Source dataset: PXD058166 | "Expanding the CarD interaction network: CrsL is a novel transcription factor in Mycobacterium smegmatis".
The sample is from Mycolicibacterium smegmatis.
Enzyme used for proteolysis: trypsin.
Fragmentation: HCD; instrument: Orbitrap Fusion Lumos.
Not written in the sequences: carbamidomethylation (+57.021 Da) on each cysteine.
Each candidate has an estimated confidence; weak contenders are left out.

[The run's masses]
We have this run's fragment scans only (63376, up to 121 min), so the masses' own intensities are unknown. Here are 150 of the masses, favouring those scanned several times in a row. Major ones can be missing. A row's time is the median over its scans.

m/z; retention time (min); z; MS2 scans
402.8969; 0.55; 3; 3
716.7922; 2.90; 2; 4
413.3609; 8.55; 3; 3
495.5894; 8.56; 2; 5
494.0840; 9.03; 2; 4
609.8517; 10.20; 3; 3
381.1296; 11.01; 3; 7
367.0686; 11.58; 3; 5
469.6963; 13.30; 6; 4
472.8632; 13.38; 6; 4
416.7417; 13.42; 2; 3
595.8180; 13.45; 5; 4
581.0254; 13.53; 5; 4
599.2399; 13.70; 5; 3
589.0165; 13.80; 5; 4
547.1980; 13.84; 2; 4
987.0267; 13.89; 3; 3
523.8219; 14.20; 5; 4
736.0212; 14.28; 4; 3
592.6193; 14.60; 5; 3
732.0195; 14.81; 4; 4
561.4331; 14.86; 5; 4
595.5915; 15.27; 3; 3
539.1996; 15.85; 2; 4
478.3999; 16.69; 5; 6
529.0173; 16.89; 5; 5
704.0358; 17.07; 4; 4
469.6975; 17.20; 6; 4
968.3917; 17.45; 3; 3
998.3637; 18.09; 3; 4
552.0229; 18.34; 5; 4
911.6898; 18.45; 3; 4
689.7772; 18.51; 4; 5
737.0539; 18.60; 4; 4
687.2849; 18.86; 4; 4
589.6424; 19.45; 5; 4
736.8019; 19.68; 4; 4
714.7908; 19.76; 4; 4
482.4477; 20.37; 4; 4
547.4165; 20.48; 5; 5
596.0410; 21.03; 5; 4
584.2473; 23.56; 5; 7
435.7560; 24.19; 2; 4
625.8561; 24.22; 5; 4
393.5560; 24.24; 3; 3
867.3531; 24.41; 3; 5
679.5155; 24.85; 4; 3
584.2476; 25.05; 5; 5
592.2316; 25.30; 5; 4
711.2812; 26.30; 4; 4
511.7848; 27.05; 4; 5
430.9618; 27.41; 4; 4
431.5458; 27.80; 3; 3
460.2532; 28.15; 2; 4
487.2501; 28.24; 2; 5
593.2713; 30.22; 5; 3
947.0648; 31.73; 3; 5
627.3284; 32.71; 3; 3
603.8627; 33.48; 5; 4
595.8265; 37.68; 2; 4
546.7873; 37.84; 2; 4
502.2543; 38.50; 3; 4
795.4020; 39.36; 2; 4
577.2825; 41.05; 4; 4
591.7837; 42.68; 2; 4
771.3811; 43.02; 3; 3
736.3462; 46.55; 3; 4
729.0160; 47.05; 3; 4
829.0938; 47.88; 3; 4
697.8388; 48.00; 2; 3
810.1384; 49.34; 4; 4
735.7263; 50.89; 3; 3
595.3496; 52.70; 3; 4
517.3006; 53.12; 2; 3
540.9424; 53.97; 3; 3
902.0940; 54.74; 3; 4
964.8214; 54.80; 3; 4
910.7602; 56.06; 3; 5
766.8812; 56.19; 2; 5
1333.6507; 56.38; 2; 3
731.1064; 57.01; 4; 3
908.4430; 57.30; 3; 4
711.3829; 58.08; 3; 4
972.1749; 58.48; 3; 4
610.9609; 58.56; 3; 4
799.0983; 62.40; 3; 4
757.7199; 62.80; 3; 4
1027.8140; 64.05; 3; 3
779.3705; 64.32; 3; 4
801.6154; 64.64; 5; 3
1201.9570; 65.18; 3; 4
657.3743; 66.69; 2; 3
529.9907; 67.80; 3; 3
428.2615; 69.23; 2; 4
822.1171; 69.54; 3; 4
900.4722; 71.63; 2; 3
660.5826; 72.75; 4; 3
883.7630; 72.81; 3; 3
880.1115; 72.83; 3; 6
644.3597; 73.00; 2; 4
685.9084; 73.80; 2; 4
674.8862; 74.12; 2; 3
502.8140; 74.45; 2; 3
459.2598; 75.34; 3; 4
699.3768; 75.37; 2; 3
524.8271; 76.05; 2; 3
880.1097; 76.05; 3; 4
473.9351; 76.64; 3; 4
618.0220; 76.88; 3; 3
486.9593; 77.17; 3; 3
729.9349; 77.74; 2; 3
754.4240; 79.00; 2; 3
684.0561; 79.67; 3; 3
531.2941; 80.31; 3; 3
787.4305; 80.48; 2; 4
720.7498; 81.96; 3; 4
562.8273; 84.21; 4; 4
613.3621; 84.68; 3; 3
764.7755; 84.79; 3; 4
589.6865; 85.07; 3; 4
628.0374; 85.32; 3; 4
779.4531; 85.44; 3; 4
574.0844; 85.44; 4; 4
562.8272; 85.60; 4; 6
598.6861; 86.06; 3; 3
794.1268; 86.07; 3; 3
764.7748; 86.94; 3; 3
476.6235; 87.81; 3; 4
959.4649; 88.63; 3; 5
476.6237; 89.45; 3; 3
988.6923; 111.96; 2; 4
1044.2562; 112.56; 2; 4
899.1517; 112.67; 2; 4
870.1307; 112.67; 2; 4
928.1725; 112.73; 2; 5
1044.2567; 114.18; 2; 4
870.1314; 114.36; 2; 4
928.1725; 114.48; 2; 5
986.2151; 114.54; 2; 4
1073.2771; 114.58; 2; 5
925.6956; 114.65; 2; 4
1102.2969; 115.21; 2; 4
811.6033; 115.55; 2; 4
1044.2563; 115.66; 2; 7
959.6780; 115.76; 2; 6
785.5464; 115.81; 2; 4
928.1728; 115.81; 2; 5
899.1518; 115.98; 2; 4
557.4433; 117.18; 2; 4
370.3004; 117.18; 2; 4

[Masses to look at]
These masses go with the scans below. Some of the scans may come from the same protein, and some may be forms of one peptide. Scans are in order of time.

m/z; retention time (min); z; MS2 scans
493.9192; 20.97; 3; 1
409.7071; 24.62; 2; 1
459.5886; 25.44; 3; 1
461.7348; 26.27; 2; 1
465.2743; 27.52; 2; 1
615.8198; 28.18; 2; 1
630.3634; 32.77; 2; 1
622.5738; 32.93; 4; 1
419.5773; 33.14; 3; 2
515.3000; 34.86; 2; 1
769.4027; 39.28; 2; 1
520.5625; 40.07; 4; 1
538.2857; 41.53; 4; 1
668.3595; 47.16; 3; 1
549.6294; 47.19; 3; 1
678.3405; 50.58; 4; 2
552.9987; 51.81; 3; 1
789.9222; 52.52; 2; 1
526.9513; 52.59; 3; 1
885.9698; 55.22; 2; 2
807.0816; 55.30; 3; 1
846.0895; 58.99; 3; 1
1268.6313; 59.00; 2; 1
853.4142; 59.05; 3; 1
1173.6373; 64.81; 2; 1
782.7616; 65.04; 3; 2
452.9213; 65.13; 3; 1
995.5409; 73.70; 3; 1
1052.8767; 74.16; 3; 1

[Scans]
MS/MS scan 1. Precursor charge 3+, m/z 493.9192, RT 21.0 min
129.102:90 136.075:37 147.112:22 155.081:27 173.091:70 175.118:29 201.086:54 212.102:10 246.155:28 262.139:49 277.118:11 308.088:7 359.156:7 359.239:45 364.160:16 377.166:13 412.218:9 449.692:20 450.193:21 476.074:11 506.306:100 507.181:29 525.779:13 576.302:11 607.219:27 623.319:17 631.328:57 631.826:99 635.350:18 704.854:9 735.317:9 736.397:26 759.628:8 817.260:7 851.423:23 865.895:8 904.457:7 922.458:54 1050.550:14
Peptide: AEQTKADTEFLAR (prob. 99%)
Protein: Integral membrane protein (MSMEG_5066, A0R2C8)
Fragment matches: 173.091 (a2); 175.118 (y1); 201.086 (b2); 246.155 (y2); 277.118 (int. EF); 359.156 (int. EQT); 359.239 (y3); 506.306 (y4); 525.779 (y9(2+)); 576.302 (y10(2+)); 631.328 (y11-H2O(2+)); 631.826 (y11-NH3(2+)); 635.350 (y5); 704.854 (y12(2+)); 736.397 (y6); 851.423 (y7); 904.457 (y8-H2O); 922.458 (y8); 1050.550 (y9)

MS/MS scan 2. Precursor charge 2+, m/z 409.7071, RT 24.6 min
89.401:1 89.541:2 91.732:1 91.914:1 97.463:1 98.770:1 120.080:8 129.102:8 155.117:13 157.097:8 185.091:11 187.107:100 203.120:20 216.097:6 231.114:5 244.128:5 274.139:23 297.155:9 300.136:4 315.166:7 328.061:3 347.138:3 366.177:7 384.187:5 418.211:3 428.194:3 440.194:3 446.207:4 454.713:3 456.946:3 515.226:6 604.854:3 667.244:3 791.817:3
Peptide: VMSAGVSPA (prob. 98%)
Protein: Uncharacterized protein MSMEG_4692/MSMEI_4575 (MSMEG_4692, A0R1B5)
Fragment matches: 129.102 (int. GV-CO); 157.097 (int. GV); 185.091 (int. SP); 187.107 (y2); 203.120 (a2); 216.097 (int. SAG); 231.114 (b2); 244.128 (int. GVS); 274.139 (y3); 300.136 (b3-H2O); 315.166 (int. SAGV); 347.138 (int. MSAG); 418.211 (a5); 428.194 (b5-H2O); 446.207 (b5)

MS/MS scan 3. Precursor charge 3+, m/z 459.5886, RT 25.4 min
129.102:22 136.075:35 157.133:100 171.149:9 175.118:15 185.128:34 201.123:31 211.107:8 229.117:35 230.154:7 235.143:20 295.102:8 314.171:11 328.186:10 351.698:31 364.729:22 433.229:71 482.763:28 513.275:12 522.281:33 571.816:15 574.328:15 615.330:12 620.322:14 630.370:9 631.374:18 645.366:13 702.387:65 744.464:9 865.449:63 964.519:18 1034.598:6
Peptide: AIEVVYGADVKGR (prob. 99%)
Protein: Uncharacterized protein MSMEG_4692/MSMEI_4575 (MSMEG_4692, A0R1B5)
Fragment matches: 136.075 (immonium Y); 157.133 (a2); 175.118 (y1); 185.128 (b2); 201.123 (int. EV-CO); 211.107 (int. EV-H2O); 229.117 (int. EV); 230.154 (y4(2+)); 314.171 (b3); 328.186 (int. EVV); 351.698 (y7(2+)); 433.229 (y8(2+)); 482.763 (y9(2+)); 574.328 (y5); 645.366 (y6); 702.387 (y7); 865.449 (y8); 964.519 (y9)

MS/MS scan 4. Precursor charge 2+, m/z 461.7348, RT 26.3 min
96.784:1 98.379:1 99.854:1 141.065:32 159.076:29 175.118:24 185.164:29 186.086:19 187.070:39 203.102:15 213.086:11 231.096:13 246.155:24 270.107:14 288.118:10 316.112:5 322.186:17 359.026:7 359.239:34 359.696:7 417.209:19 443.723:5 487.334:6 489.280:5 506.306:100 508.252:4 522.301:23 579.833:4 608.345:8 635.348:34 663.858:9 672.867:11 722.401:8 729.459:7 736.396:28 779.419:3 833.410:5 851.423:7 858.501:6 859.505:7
Relative to scan 1, the neutral mass is about 557.28 Da lighter. Shared peaks include that scan's y1, y2, y3, y4, y5, y6 and y7.
Peptide: ADTEFLAR (prob. 99%)
Protein: Integral membrane protein (MSMEG_5066, A0R2C8)
Fragment matches: 159.076 (a2); 175.118 (y1); 187.070 (b2); 203.102 (int. TE-CO); 213.086 (int. TE-H2O); 231.096 (int. TE); 246.155 (y2); 270.107 (b3-H2O); 288.118 (b3); 359.239 (y3); 359.696 (y6-H2O(2+)); 417.209 (y7-H2O(2+)); 489.280 (y4-NH3); 506.306 (y4); 635.348 (y5); 736.396 (y6); 833.410 (y7-H2O); 851.423 (y7)

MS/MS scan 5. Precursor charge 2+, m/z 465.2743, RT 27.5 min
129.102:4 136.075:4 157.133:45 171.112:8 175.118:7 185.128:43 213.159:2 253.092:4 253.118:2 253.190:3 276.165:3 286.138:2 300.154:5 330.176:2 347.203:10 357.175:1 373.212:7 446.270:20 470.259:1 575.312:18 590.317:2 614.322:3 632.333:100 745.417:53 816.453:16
Peptide: LAIGEVATR (prob. 99%)
Protein: Integral membrane protein (MSMEG_5066, A0R2C8)
Fragment matches: 157.133 (a2); 171.112 (int. IG); 175.118 (y1); 185.128 (b2); 276.165 (y2); 286.138 (int. GEV); 300.154 (int. IGE); 330.176 (y3-NH3); 347.203 (y3); 357.175 (int. GEVA); 373.212 (y7(2+)); 446.270 (y4); 575.312 (y5); 614.322 (y6-H2O); 632.333 (y6); 745.417 (y7); 816.453 (y8)

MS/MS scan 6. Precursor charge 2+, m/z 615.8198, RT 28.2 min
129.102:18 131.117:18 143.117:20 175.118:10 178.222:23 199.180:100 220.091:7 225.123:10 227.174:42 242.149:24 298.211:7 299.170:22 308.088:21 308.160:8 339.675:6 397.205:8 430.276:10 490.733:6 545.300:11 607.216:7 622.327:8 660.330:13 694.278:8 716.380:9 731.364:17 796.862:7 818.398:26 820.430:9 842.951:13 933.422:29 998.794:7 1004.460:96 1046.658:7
Peptide: IIADSADDLAAR (prob. 99%)
Protein: Homoserine dehydrogenase (MSMEG_4957, A0R221)
Fragment matches: 175.118 (y1); 199.180 (a2); 227.174 (b2); 298.211 (b3); 430.276 (y4); 545.300 (y5); 660.330 (y6); 731.364 (y7); 818.398 (y8); 933.422 (y9); 1004.460 (y10)

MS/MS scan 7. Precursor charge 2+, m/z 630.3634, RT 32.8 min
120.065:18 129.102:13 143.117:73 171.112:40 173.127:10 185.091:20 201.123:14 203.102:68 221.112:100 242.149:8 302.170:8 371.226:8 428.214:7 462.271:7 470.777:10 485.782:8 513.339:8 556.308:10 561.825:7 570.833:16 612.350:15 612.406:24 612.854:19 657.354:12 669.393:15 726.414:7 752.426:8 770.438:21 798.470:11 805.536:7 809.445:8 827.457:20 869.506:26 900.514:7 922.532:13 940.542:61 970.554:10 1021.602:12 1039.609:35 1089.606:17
Peptide: AVAGEKIGTLVTT (prob. 99%)
Protein: Uridylate kinase (pyrH, A0QVD9)
Fragment matches: 120.065 (y1); 143.117 (a2); 171.112 (b2); 173.127 (int. VT-CO); 201.123 (int. VT); 203.102 (y2-H2O); 221.112 (y2); 242.149 (b3); 302.170 (y3-H2O); 371.226 (int. EKI); 428.214 (b5); 470.777 (b10(2+)); 556.308 (b6); 561.825 (b12-H2O(2+)); 570.833 (b12(2+)); 669.393 (b7); 726.414 (b8); 809.445 (b9-H2O); 827.457 (b9); 922.532 (b10-H2O); 940.542 (b10); 1021.602 (b11-H2O); 1039.609 (b11); 1089.606 (y11)

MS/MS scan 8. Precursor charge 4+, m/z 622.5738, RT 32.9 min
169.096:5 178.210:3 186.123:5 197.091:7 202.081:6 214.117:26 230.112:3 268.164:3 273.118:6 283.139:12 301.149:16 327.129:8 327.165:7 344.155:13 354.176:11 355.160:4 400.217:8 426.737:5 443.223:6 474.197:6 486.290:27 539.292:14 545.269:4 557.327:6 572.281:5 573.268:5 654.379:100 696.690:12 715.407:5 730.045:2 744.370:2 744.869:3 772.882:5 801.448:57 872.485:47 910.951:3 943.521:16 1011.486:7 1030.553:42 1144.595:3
Peptide: unknown

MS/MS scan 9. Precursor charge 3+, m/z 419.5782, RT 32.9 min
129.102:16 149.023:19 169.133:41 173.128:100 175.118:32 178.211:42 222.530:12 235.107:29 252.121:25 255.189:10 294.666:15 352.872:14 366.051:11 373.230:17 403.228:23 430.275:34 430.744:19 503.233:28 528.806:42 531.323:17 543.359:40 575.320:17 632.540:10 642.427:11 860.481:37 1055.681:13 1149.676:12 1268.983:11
Peptide: SLPVDTLKIDR (prob. 99%)
Protein: Sensory box/response regulator (MSMEI_2145, I7FAM6)
Fragment matches: 173.128 (a2); 175.118 (y1); 352.872 (y9(3+)); 373.230 (y6(2+)); 403.228 (y3); 430.744 (y7(2+)); 528.806 (y9(2+)); 531.323 (y4); 860.481 (y7)
Likely also present: HLHDIVLGVVR (3+), giving 430.275 (y4); 503.233 (b4); 543.359 (y5); 642.427 (y6)

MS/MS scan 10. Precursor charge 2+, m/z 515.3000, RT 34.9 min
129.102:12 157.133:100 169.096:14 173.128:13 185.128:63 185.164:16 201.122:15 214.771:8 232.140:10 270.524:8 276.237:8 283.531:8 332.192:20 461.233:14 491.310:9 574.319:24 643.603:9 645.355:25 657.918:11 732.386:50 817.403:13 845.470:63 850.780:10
Peptide: AILSALEQGK (prob. 99%)
Protein: Homoserine dehydrogenase (MSMEG_4957, A0R221)
Fragment matches: 129.102 (y1-H2O); 157.133 (a2); 173.128 (int. LS-CO); 185.128 (b2); 201.122 (int. LS); 332.192 (y3); 461.233 (y4); 574.319 (y5); 645.355 (y6); 732.386 (y7); 845.470 (y8)

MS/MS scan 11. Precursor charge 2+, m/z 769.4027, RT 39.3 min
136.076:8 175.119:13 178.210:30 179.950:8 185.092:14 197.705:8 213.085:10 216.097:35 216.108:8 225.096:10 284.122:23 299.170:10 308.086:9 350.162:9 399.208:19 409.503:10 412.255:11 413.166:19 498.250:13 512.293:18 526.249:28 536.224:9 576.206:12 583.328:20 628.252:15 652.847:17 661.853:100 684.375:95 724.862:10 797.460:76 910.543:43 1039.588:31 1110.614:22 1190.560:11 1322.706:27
Peptide: TNPDAELITAISHR (prob. 99%)
Protein: Uridylate kinase (pyrH, A0QVD9)
Fragment matches: 175.119 (y1); 185.092 (int. PD-CO); 213.085 (int. PD); 216.097 (b2); 225.096 (int. SH); 284.122 (int. PDA); 399.208 (y3); 413.166 (int. PDAE); 512.293 (y4); 526.249 (int. PDAEL); 583.328 (y5); 628.252 (b6); 652.847 (y12-H2O(2+)); 661.853 (y12(2+)); 684.375 (y6); 797.460 (y7); 910.543 (y8); 1039.588 (y9); 1110.614 (y10); 1322.706 (y12)

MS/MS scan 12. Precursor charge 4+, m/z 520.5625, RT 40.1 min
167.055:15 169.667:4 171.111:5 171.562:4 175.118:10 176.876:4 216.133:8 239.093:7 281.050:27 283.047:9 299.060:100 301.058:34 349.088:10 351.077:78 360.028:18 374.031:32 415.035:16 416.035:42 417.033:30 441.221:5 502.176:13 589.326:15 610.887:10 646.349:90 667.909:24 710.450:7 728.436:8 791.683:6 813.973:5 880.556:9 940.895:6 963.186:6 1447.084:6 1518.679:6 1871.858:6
Peptide: SKKPIGVAVLGLGNVGSEVVR (prob. 90%)
Protein: Homoserine dehydrogenase (MSMEG_4957, A0R221)
Fragment matches: 175.118 (y1); 216.133 (b2); 589.326 (y5); 610.887 (b13(2+)); 646.349 (y6); 667.909 (b14(2+)); 710.450 (b7); 880.556 (b9)

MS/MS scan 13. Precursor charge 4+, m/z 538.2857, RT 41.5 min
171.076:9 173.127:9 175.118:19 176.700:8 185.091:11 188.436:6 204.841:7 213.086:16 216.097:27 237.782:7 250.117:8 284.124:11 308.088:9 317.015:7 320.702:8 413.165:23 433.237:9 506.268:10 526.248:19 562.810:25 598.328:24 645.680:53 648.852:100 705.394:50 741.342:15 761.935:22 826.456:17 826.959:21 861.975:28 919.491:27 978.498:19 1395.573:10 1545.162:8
Peptide: TNPDAELITAISHREVIDR (prob. 99%)
Protein: Uridylate kinase (pyrH, A0QVD9)
Fragment matches: 175.118 (y1); 185.091 (int. PD-CO); 213.086 (int. PD); 216.097 (b2); 284.124 (int. PDA); 413.165 (int. PDAE); 506.268 (y8(2+)); 526.248 (int. PDAEL); 562.810 (y9(2+)); 598.328 (y10(2+)); 645.680 (y17(3+)); 648.852 (y11(2+)); 705.394 (y12(2+)); 741.342 (b7); 761.935 (y13(2+)); 826.456 (y14(2+)); 826.959 (y14(2+) M+1); 861.975 (y15(2+)); 919.491 (y16(2+))

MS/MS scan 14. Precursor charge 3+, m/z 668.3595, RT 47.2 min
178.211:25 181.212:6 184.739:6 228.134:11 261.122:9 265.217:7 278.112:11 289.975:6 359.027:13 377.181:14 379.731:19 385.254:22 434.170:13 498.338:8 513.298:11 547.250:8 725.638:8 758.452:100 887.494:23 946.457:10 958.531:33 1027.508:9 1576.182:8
Peptide: VQTAITM[Oxidation]GQVAEPYIPLR (prob. 90%)
Protein: Uridylate kinase (pyrH, A0QVD9)
Fragment matches: 228.134 (b2); 261.122 (int. PY); 379.731 (y6(2+)); 385.254 (y3); 434.170 (int. TM[Oxidation]GQ); 498.338 (y4); 513.298 (b5); 758.452 (y6); 887.494 (y7); 946.457 (b9); 958.531 (y8)

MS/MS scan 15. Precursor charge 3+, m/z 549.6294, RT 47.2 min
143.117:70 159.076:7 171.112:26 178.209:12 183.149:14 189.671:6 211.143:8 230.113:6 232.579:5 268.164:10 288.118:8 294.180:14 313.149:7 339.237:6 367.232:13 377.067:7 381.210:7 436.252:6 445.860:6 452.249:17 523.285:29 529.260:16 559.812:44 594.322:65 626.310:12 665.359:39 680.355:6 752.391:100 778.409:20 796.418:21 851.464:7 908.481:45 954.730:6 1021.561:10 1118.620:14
Peptide: GIESAAPLGVSAAAASFK (prob. 99%)
Protein: Uncharacterized protein MSMEG_4692/MSMEI_4575 (MSMEG_4692, A0R1B5)
Fragment matches: 143.117 (a2); 159.076 (int. SA); 171.112 (b2); 183.149 (int. PL-CO); 211.143 (int. PL); 230.113 (int. SAA); 268.164 (int. PLG); 288.118 (int. ESA); 294.180 (y2); 367.232 (int. PLGV); 381.210 (y3); 452.249 (y4); 523.285 (y5); 529.260 (b6); 559.812 (y12(2+)); 594.322 (y6); 626.310 (b7); 665.359 (y7); 752.391 (y8); 778.409 (b9-H2O); 796.418 (b9); 851.464 (y9); 908.481 (y10); 1021.561 (y11); 1118.620 (y12)

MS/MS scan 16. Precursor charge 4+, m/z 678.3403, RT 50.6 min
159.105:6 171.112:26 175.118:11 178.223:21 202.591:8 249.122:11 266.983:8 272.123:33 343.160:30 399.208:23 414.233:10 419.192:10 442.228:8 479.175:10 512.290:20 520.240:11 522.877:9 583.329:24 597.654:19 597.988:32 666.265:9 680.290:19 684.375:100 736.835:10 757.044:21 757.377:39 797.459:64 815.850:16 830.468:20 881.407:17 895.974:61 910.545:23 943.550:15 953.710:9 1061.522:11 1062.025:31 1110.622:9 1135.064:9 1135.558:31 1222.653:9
Against scan 11, the neutral mass is about 1172.54 Da heavier. Recurring here: that scan's y1, y3, y4, y5, y6, y7, y8 and y10.
Peptide: AVDGVFTDDPRTNPDAELITAISHR (prob. 99%)
Protein: Uridylate kinase (pyrH, A0QVD9)
Fragment matches: 171.112 (b2); 175.118 (y1); 249.122 (int. FT); 272.123 (int. VDG); 343.160 (b4); 399.208 (y3); 414.233 (a5); 419.192 (int. DGVF); 442.228 (b5); 479.175 (int. FTDD); 512.290 (y4); 583.329 (y5); 597.654 (y16(3+)); 597.988 (y16(3+) M+1); 684.375 (y6); 757.044 (y20(3+)); 757.377 (y20(3+) M+1); 797.459 (y7); 895.974 (y16(2+)); 910.545 (y8); 1061.522 (y19(2+)); 1110.622 (y10); 1135.064 (y20(2+))

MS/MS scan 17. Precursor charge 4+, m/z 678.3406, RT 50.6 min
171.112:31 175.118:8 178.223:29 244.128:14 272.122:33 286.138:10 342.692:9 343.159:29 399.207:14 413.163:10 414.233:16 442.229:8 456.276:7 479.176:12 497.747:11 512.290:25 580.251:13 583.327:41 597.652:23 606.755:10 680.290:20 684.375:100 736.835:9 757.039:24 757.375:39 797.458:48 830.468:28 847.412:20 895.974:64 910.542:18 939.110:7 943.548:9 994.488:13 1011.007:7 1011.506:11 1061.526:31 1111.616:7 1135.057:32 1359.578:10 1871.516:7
Same precursor as scan 16 and at about the same time. Shared peaks include that scan's y6, y7, y8, y16(2+), y16(3+), y19(2+), y20(2+) and y20(3+).
Peptide: AVDGVFTDDPRTNPDAELITAISHR (prob. 99%)
Protein: Uridylate kinase (pyrH, A0QVD9)
Fragment matches: 171.112 (b2); 175.118 (y1); 272.122 (int. VDG); 286.138 (b3); 342.692 (y6(2+)); 343.159 (b4); 399.207 (y3); 413.163 (int. PDAE); 414.233 (a5); 442.229 (b5); 479.176 (int. FTDD); 512.290 (y4); 583.327 (y5); 597.652 (y16(3+)); 684.375 (y6); 757.039 (y20(3+)); 757.375 (y20(3+) M+1); 797.458 (y7); 847.412 (y23(3+)); 895.974 (y16(2+)); 910.542 (y8); 1011.007 (y18(2+)); 1011.506 (y18(2+) M+1); 1061.526 (y19(2+)); 1135.057 (y20(2+))

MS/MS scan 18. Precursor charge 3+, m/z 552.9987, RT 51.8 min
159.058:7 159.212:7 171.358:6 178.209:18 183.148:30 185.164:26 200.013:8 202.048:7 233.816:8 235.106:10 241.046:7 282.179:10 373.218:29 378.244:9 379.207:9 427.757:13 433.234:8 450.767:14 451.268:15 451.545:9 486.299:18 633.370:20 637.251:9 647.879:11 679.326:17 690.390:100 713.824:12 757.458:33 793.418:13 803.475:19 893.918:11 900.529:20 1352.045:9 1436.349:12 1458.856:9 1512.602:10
Peptide: YAKLPIAPIGFIPTR (prob. 99%)
Protein: Homoserine dehydrogenase (MSMEG_4957, A0R221)
Fragment matches: 235.106 (b2); 282.179 (int. PIA); 373.218 (y3); 427.757 (b8(2+)); 450.767 (y8(2+)); 451.268 (y8(2+) M+1); 486.299 (y4); 633.370 (y5); 690.390 (y6); 757.458 (b7); 803.475 (y7); 900.529 (y8)

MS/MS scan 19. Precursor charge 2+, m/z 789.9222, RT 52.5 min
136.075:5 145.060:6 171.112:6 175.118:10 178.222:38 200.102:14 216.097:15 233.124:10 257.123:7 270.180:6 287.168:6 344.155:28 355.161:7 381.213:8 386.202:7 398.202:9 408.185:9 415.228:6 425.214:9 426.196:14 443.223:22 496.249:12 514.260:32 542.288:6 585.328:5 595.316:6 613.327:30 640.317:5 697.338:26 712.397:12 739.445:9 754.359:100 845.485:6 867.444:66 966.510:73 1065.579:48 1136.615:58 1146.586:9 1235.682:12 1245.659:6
Peptide: SGAQVAVVIGGGNFFR (prob. 99%)
Protein: Uridylate kinase (pyrH, A0QVD9)
Fragment matches: 145.060 (b2); 171.112 (int. VA); 175.118 (y1); 200.102 (int. AQ); 216.097 (b3); 257.123 (int. GAQ); 270.180 (int. VAV); 344.155 (b4); 415.228 (a5); 425.214 (b5-H2O); 426.196 (b5-NH3); 443.223 (b5); 496.249 (b6-H2O); 514.260 (b6); 595.316 (b7-H2O); 613.327 (b7); 640.317 (y5); 697.338 (y6); 712.397 (b8); 754.359 (y7); 867.444 (y8); 966.510 (y9); 1065.579 (y10); 1136.615 (y11); 1235.682 (y12)

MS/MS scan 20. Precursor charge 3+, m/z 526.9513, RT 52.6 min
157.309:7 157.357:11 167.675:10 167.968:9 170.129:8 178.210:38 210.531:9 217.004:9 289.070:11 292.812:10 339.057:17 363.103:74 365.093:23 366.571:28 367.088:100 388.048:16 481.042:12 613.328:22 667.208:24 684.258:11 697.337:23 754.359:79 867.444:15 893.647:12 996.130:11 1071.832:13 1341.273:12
Same neutral mass as scan 19, at another charge and at about the same time. Shared peaks include that scan's b7, y6, y7 and y8.
Peptide: SGAQVAVVIGGGNFFR (prob. 90%)
Protein: Uridylate kinase (pyrH, A0QVD9)
Fragment matches: 613.328 (b7); 697.337 (y6); 754.359 (y7); 867.444 (y8)

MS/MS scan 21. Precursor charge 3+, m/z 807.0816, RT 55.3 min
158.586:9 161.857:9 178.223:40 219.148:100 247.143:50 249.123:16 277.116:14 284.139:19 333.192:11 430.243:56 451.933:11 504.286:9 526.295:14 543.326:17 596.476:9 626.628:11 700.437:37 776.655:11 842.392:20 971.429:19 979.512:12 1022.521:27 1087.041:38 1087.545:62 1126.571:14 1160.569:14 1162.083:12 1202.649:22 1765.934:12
Peptide: VFESDTVARPDPSTFQVLPWK (prob. 90%)
Protein: Glutamine synthetase (glnA, A0R083)
Fragment matches: 158.586 (y2-NH3(2+)); 219.148 (a2); 247.143 (b2); 249.123 (int. TF); 277.116 (int. FE); 284.139 (int. PW); 333.192 (y2); 430.243 (y3); 526.295 (y4-NH3); 543.326 (y4); 1022.521 (y18(2+)); 1087.041 (y19(2+)); 1087.545 (y19(2+) M+1); 1160.569 (y20(2+)); 1202.649 (y10)

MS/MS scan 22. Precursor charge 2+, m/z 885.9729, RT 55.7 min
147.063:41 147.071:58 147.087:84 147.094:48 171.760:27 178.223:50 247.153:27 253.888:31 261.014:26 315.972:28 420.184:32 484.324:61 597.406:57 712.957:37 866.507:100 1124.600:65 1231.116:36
Peptide: SFVAELGSNPGDLPIVR (prob. 90%)
Protein: Sensory box/response regulator (MSMEI_2145, I7FAM6)
Fragment matches: 484.324 (y4); 597.406 (y5); 866.507 (y8); 1124.600 (y11)

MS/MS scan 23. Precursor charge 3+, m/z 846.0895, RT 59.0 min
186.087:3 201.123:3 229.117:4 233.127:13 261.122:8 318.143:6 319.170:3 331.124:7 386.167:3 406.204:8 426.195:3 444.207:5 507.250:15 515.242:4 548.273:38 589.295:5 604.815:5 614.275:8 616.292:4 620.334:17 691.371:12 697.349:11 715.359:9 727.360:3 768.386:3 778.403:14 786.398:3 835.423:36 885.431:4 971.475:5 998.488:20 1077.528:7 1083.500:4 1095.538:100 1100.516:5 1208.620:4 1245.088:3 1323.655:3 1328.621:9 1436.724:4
Peptide: ASGDIATVANAELDLPYGSALTSSGR (prob. 99%)
Protein: Uncharacterized protein MSMEG_4692/MSMEI_4575 (MSMEG_4692, A0R1B5)
Fragment matches: 186.087 (int. AN); 201.123 (int. TV); 229.117 (int. DI); 233.127 (int. PY-CO); 261.122 (int. PY); 318.143 (int. PYG); 319.170 (y3); 331.124 (b4); 386.167 (int. ANAE); 406.204 (y4); 426.195 (b5-H2O); 444.207 (b5); 507.250 (y5); 515.242 (b6); 548.273 (y11(2+)); 589.295 (int. PYGSAL); 604.815 (y12(2+)); 616.292 (b7); 620.334 (y6); 691.371 (y7); 697.349 (b8-H2O); 715.359 (b8); 768.386 (b9-H2O); 778.403 (y8); 786.398 (b9); 835.423 (y9); 971.475 (b11); 998.488 (y10); 1077.528 (y11-H2O); 1083.500 (b12-NH3); 1095.538 (y11); 1100.516 (b12); 1208.620 (y12); 1323.655 (y13); 1328.621 (b14); 1436.724 (y14)

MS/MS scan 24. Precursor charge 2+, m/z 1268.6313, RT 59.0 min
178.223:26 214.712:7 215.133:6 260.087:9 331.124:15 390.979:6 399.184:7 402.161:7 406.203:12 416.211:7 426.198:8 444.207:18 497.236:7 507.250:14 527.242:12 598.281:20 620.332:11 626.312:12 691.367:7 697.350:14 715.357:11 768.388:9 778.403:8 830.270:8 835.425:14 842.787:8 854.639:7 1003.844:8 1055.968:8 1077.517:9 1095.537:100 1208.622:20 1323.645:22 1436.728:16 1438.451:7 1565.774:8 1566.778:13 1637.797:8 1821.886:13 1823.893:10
Same neutral mass as scan 23, at another charge and at about the same time. Recurring here: scan 23's y6, y7, y8, y9, y11, y12, y13 and y14.
Peptide: ASGDIATVANAELDLPYGSALTSSGR (prob. 99%)
Protein: Uncharacterized protein MSMEG_4692/MSMEI_4575 (MSMEG_4692, A0R1B5)
Fragment matches: 260.087 (int. SGD); 331.124 (b4); 406.203 (y4); 416.211 (a5); 426.198 (b5-H2O); 444.207 (b5); 497.236 (b6-H2O); 507.250 (y5); 598.281 (b7-H2O); 620.332 (y6); 691.367 (y7); 697.350 (b8-H2O); 715.357 (b8); 768.388 (b9-H2O); 778.403 (y8); 835.425 (y9); 1077.517 (y11-H2O); 1095.537 (y11); 1208.622 (y12); 1323.645 (y13); 1436.728 (y14); 1565.774 (y15); 1566.778 (y15 M+1); 1821.886 (y18)

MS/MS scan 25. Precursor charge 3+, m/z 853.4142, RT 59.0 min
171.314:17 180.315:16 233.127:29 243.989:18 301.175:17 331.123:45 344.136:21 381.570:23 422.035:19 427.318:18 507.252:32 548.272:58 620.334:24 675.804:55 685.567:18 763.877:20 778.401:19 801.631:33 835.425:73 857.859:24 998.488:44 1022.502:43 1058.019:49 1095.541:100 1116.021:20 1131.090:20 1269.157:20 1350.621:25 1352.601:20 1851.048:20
Peptide: ASGDIATVANAELDLPYGSALTSSGR plus a sodium ion in place of a proton (+21.982 Da), site not determined (prob. 40%); or other (prob. 60%)
Protein: Uncharacterized protein MSMEG_4692/MSMEI_4575 (MSMEG_4692, A0R1B5), if the peptide is right
Fragment matches: 331.123 (b4); 507.252 (y5); 548.272 (y11(2+)); 620.334 (y6); 778.401 (y8); 835.425 (y9); 998.488 (y10); 1022.502 (y20(2+)); 1058.019 (y21(2+)); 1095.541 (y11); 1350.621 (b14)

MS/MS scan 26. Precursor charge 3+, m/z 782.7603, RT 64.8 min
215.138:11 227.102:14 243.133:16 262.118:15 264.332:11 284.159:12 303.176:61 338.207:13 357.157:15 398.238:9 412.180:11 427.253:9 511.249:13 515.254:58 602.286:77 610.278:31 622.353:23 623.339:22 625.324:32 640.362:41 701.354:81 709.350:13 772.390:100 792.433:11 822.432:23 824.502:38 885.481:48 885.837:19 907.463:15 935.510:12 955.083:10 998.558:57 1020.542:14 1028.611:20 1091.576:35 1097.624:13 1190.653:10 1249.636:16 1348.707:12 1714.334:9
Peptide: EILANVPTPENAVLLAVSPDQR (prob. 99%)
Protein: Uncharacterized protein MSMEG_4692/MSMEI_4575 (MSMEG_4692, A0R1B5)
Fragment matches: 215.138 (a2); 227.102 (int. PE); 243.133 (b2); 284.159 (int. VSP); 303.176 (y2); 338.207 (b3-H2O); 398.238 (int. LANV); 412.180 (int. PENA); 427.253 (b4); 511.249 (int. PENAV); 515.254 (y4); 602.286 (y5); 610.278 (int. PTPENA); 622.353 (b6-H2O); 623.339 (b6-NH3); 640.362 (b6); 701.354 (y6); 772.390 (y7); 885.481 (y8); 935.510 (b9); 998.558 (y9); 1097.624 (y10); 1249.636 (b12); 1348.707 (b13)
Likely also present: FGGLVALDSVNFGIR (2+), giving 262.118 (b3); 792.433 (y7); 907.463 (y8); 1020.542 (y9); 1091.576 (y10); 1190.653 (y11)

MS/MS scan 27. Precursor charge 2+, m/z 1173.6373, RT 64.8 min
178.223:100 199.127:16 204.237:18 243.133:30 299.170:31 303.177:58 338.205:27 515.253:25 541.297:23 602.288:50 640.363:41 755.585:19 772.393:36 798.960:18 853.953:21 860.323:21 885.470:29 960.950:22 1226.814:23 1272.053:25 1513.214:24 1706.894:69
Same neutral mass as scan 26, in a different charge state and at about the same time. Shared peaks include that scan's b2, b6, y2, y4, y5, y7 and y8.
Peptide: EILANVPTPENAVLLAVSPDQR (prob. 90%)
Protein: Uncharacterized protein MSMEG_4692/MSMEI_4575 (MSMEG_4692, A0R1B5)
Fragment matches: 243.133 (b2); 299.170 (int. LAN); 303.177 (y2); 338.205 (b3-H2O); 515.253 (y4); 541.297 (b5); 602.288 (y5); 640.363 (b6); 772.393 (y7); 853.953 (y16(2+)); 885.470 (y8); 1706.894 (y16)

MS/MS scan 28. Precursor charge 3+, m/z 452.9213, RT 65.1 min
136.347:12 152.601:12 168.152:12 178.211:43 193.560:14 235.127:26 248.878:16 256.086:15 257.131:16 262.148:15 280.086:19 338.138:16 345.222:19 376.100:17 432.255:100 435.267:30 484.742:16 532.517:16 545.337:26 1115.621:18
Peptide: EGNLIDGLISAVR (prob. 90%)
Protein: Uncharacterized protein MSMEG_4692/MSMEI_4575 (MSMEG_4692, A0R1B5)
Fragment matches: 345.222 (y3); 432.255 (y4); 545.337 (y5)

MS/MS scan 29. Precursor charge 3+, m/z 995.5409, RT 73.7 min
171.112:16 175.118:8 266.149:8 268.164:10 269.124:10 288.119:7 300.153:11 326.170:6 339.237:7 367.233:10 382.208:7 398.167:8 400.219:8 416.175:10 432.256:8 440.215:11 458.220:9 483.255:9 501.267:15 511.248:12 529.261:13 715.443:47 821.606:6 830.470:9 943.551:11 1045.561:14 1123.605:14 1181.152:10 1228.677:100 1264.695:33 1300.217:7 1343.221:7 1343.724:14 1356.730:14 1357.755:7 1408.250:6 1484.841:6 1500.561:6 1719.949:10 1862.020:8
Compared with scan 15, this peptide measures about 1337.73 Da heavier. The peaks in common include that scan's b2 and b6. Shifted by that mass, divided by the ion's charge: that scan's y12(2+) to 1228.677 (y25(2+) here).
Peptide: GIESAAPLGVSAAAASFKEGNLIDGLISAVR (prob. 90%)
Protein: Uncharacterized protein MSMEG_4692/MSMEI_4575 (MSMEG_4692, A0R1B5)
Fragment matches: 171.112 (b2); 175.118 (y1); 268.164 (int. PLG); 288.119 (int. ESA); 300.153 (b3); 367.233 (int. PLGV); 432.256 (y4); 440.215 (b5-H2O); 458.220 (b5); 501.267 (a6); 511.248 (b6-H2O); 529.261 (b6); 715.443 (y7); 830.470 (y8); 943.551 (y9); 1045.561 (y21(2+)); 1123.605 (y23(2+)); 1228.677 (y25(2+)); 1343.221 (y28(2+)); 1343.724 (y28(2+) M+1); 1356.730 (y13); 1484.841 (y14)

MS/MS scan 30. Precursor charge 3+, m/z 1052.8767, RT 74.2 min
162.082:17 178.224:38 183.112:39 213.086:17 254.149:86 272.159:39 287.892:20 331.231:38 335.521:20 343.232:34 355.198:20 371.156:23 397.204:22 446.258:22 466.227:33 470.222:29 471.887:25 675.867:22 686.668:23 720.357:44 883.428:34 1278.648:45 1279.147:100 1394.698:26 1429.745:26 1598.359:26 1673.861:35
Peptide: ISAVTEPGELSVHYPFPTMDLVVLDDALK (prob. 60%); or other (prob. 40%)
Protein: Uncharacterized protein MSMEG_4692/MSMEI_4575 (MSMEG_4692, A0R1B5), if the peptide is right
Fragment matches: 183.112 (b2-H2O); 254.149 (b3-H2O); 272.159 (b3); 331.231 (y3); 397.204 (int. PGEL); 446.258 (y4); 1278.648 (y23(2+)); 1279.147 (y23(2+) M+1); 1429.745 (y13); 1673.861 (y15)

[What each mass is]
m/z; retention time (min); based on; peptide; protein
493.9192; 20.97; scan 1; AEQTKADTEFLAR; Integral membrane protein (A0R2C8)
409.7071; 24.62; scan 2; VMSAGVSPA; MSMEG_4692
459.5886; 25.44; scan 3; AIEVVYGADVKGR; MSMEG_4692
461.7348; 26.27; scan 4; ADTEFLAR; Integral membrane protein (A0R2C8)
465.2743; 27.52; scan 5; LAIGEVATR; Integral membrane protein (A0R2C8)
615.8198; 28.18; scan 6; IIADSADDLAAR; Homoserine dehydrogenase (A0R221)
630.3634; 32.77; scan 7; AVAGEKIGTLVTT; pyrH
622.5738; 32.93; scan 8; not assigned; -
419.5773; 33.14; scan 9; SLPVDTLKIDR; Sensory box/response regulator (I7FAM6)
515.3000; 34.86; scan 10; AILSALEQGK; Homoserine dehydrogenase (A0R221)
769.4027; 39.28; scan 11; TNPDAELITAISHR; pyrH
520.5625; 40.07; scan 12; SKKPIGVAVLGLGNVGSEVVR; Homoserine dehydrogenase (A0R221)
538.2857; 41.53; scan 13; TNPDAELITAISHREVIDR; pyrH
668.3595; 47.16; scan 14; VQTAITM[Oxidation]GQVAEPYIPLR; pyrH
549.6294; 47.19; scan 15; GIESAAPLGVSAAAASFK; MSMEG_4692
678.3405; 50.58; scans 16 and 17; AVDGVFTDDPRTNPDAELITAISHR; pyrH
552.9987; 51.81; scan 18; YAKLPIAPIGFIPTR; Homoserine dehydrogenase (A0R221)
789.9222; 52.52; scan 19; SGAQVAVVIGGGNFFR; pyrH
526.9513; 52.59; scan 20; SGAQVAVVIGGGNFFR; pyrH
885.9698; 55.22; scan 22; SFVAELGSNPGDLPIVR; Sensory box/response regulator (I7FAM6)
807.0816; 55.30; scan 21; VFESDTVARPDPSTFQVLPWK; glnA
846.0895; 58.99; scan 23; ASGDIATVANAELDLPYGSALTSSGR; MSMEG_4692
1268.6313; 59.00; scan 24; ASGDIATVANAELDLPYGSALTSSGR; MSMEG_4692
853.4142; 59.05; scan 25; ASGDIATVANAELDLPYGSALTSSGR and a sodium ion in place of a proton (+21.982 Da), position not fixed by the fragments (only a guess); MSMEG_4692, if the peptide is right
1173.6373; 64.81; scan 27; EILANVPTPENAVLLAVSPDQR; MSMEG_4692
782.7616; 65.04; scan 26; EILANVPTPENAVLLAVSPDQR; MSMEG_4692
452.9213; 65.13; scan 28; EGNLIDGLISAVR; MSMEG_4692
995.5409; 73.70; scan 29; GIESAAPLGVSAAAASFKEGNLIDGLISAVR; MSMEG_4692
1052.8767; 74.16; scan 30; ISAVTEPGELSVHYPFPTMDLVVLDDALK (uncertain); MSMEG_4692, if the peptide is right

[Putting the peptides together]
- Scans 1, 4 and 5: 3 peptides of Integral membrane protein (MSMEG_5066, A0R2C8). These scans cover residues 112-124 and 131-139 of its 182 residues.
- Scans 2, 3, 15, 23, 24, 26, 27, 28 and 29: 7 peptides of Uncharacterized protein MSMEG_4692/MSMEI_4575 (MSMEG_4692, A0R1B5). These scans cover residues 2-27 and 83-157 of its 157 residues. Scans 25 and 30 may belong here too.
- Scans 6, 10, 12 and 18: 4 peptides of Homoserine dehydrogenase (MSMEG_4957, A0R221). These scans cover residues 2-34, 89-98 and 338-352 of its 439 residues.
- Scans 7, 11, 13, 14, 16, 17, 19 and 20: 6 peptides of Uridylate kinase (pyrH, A0QVD9). These scans cover residues 54-69, 111-128, 173-202 and 236-248 of its 248 residues.
- Scans 9 and 22: 2 peptides of Sensory box/response regulator (MSMEI_2145, I7FAM6). These scans cover residues 520-547 of its 615 residues.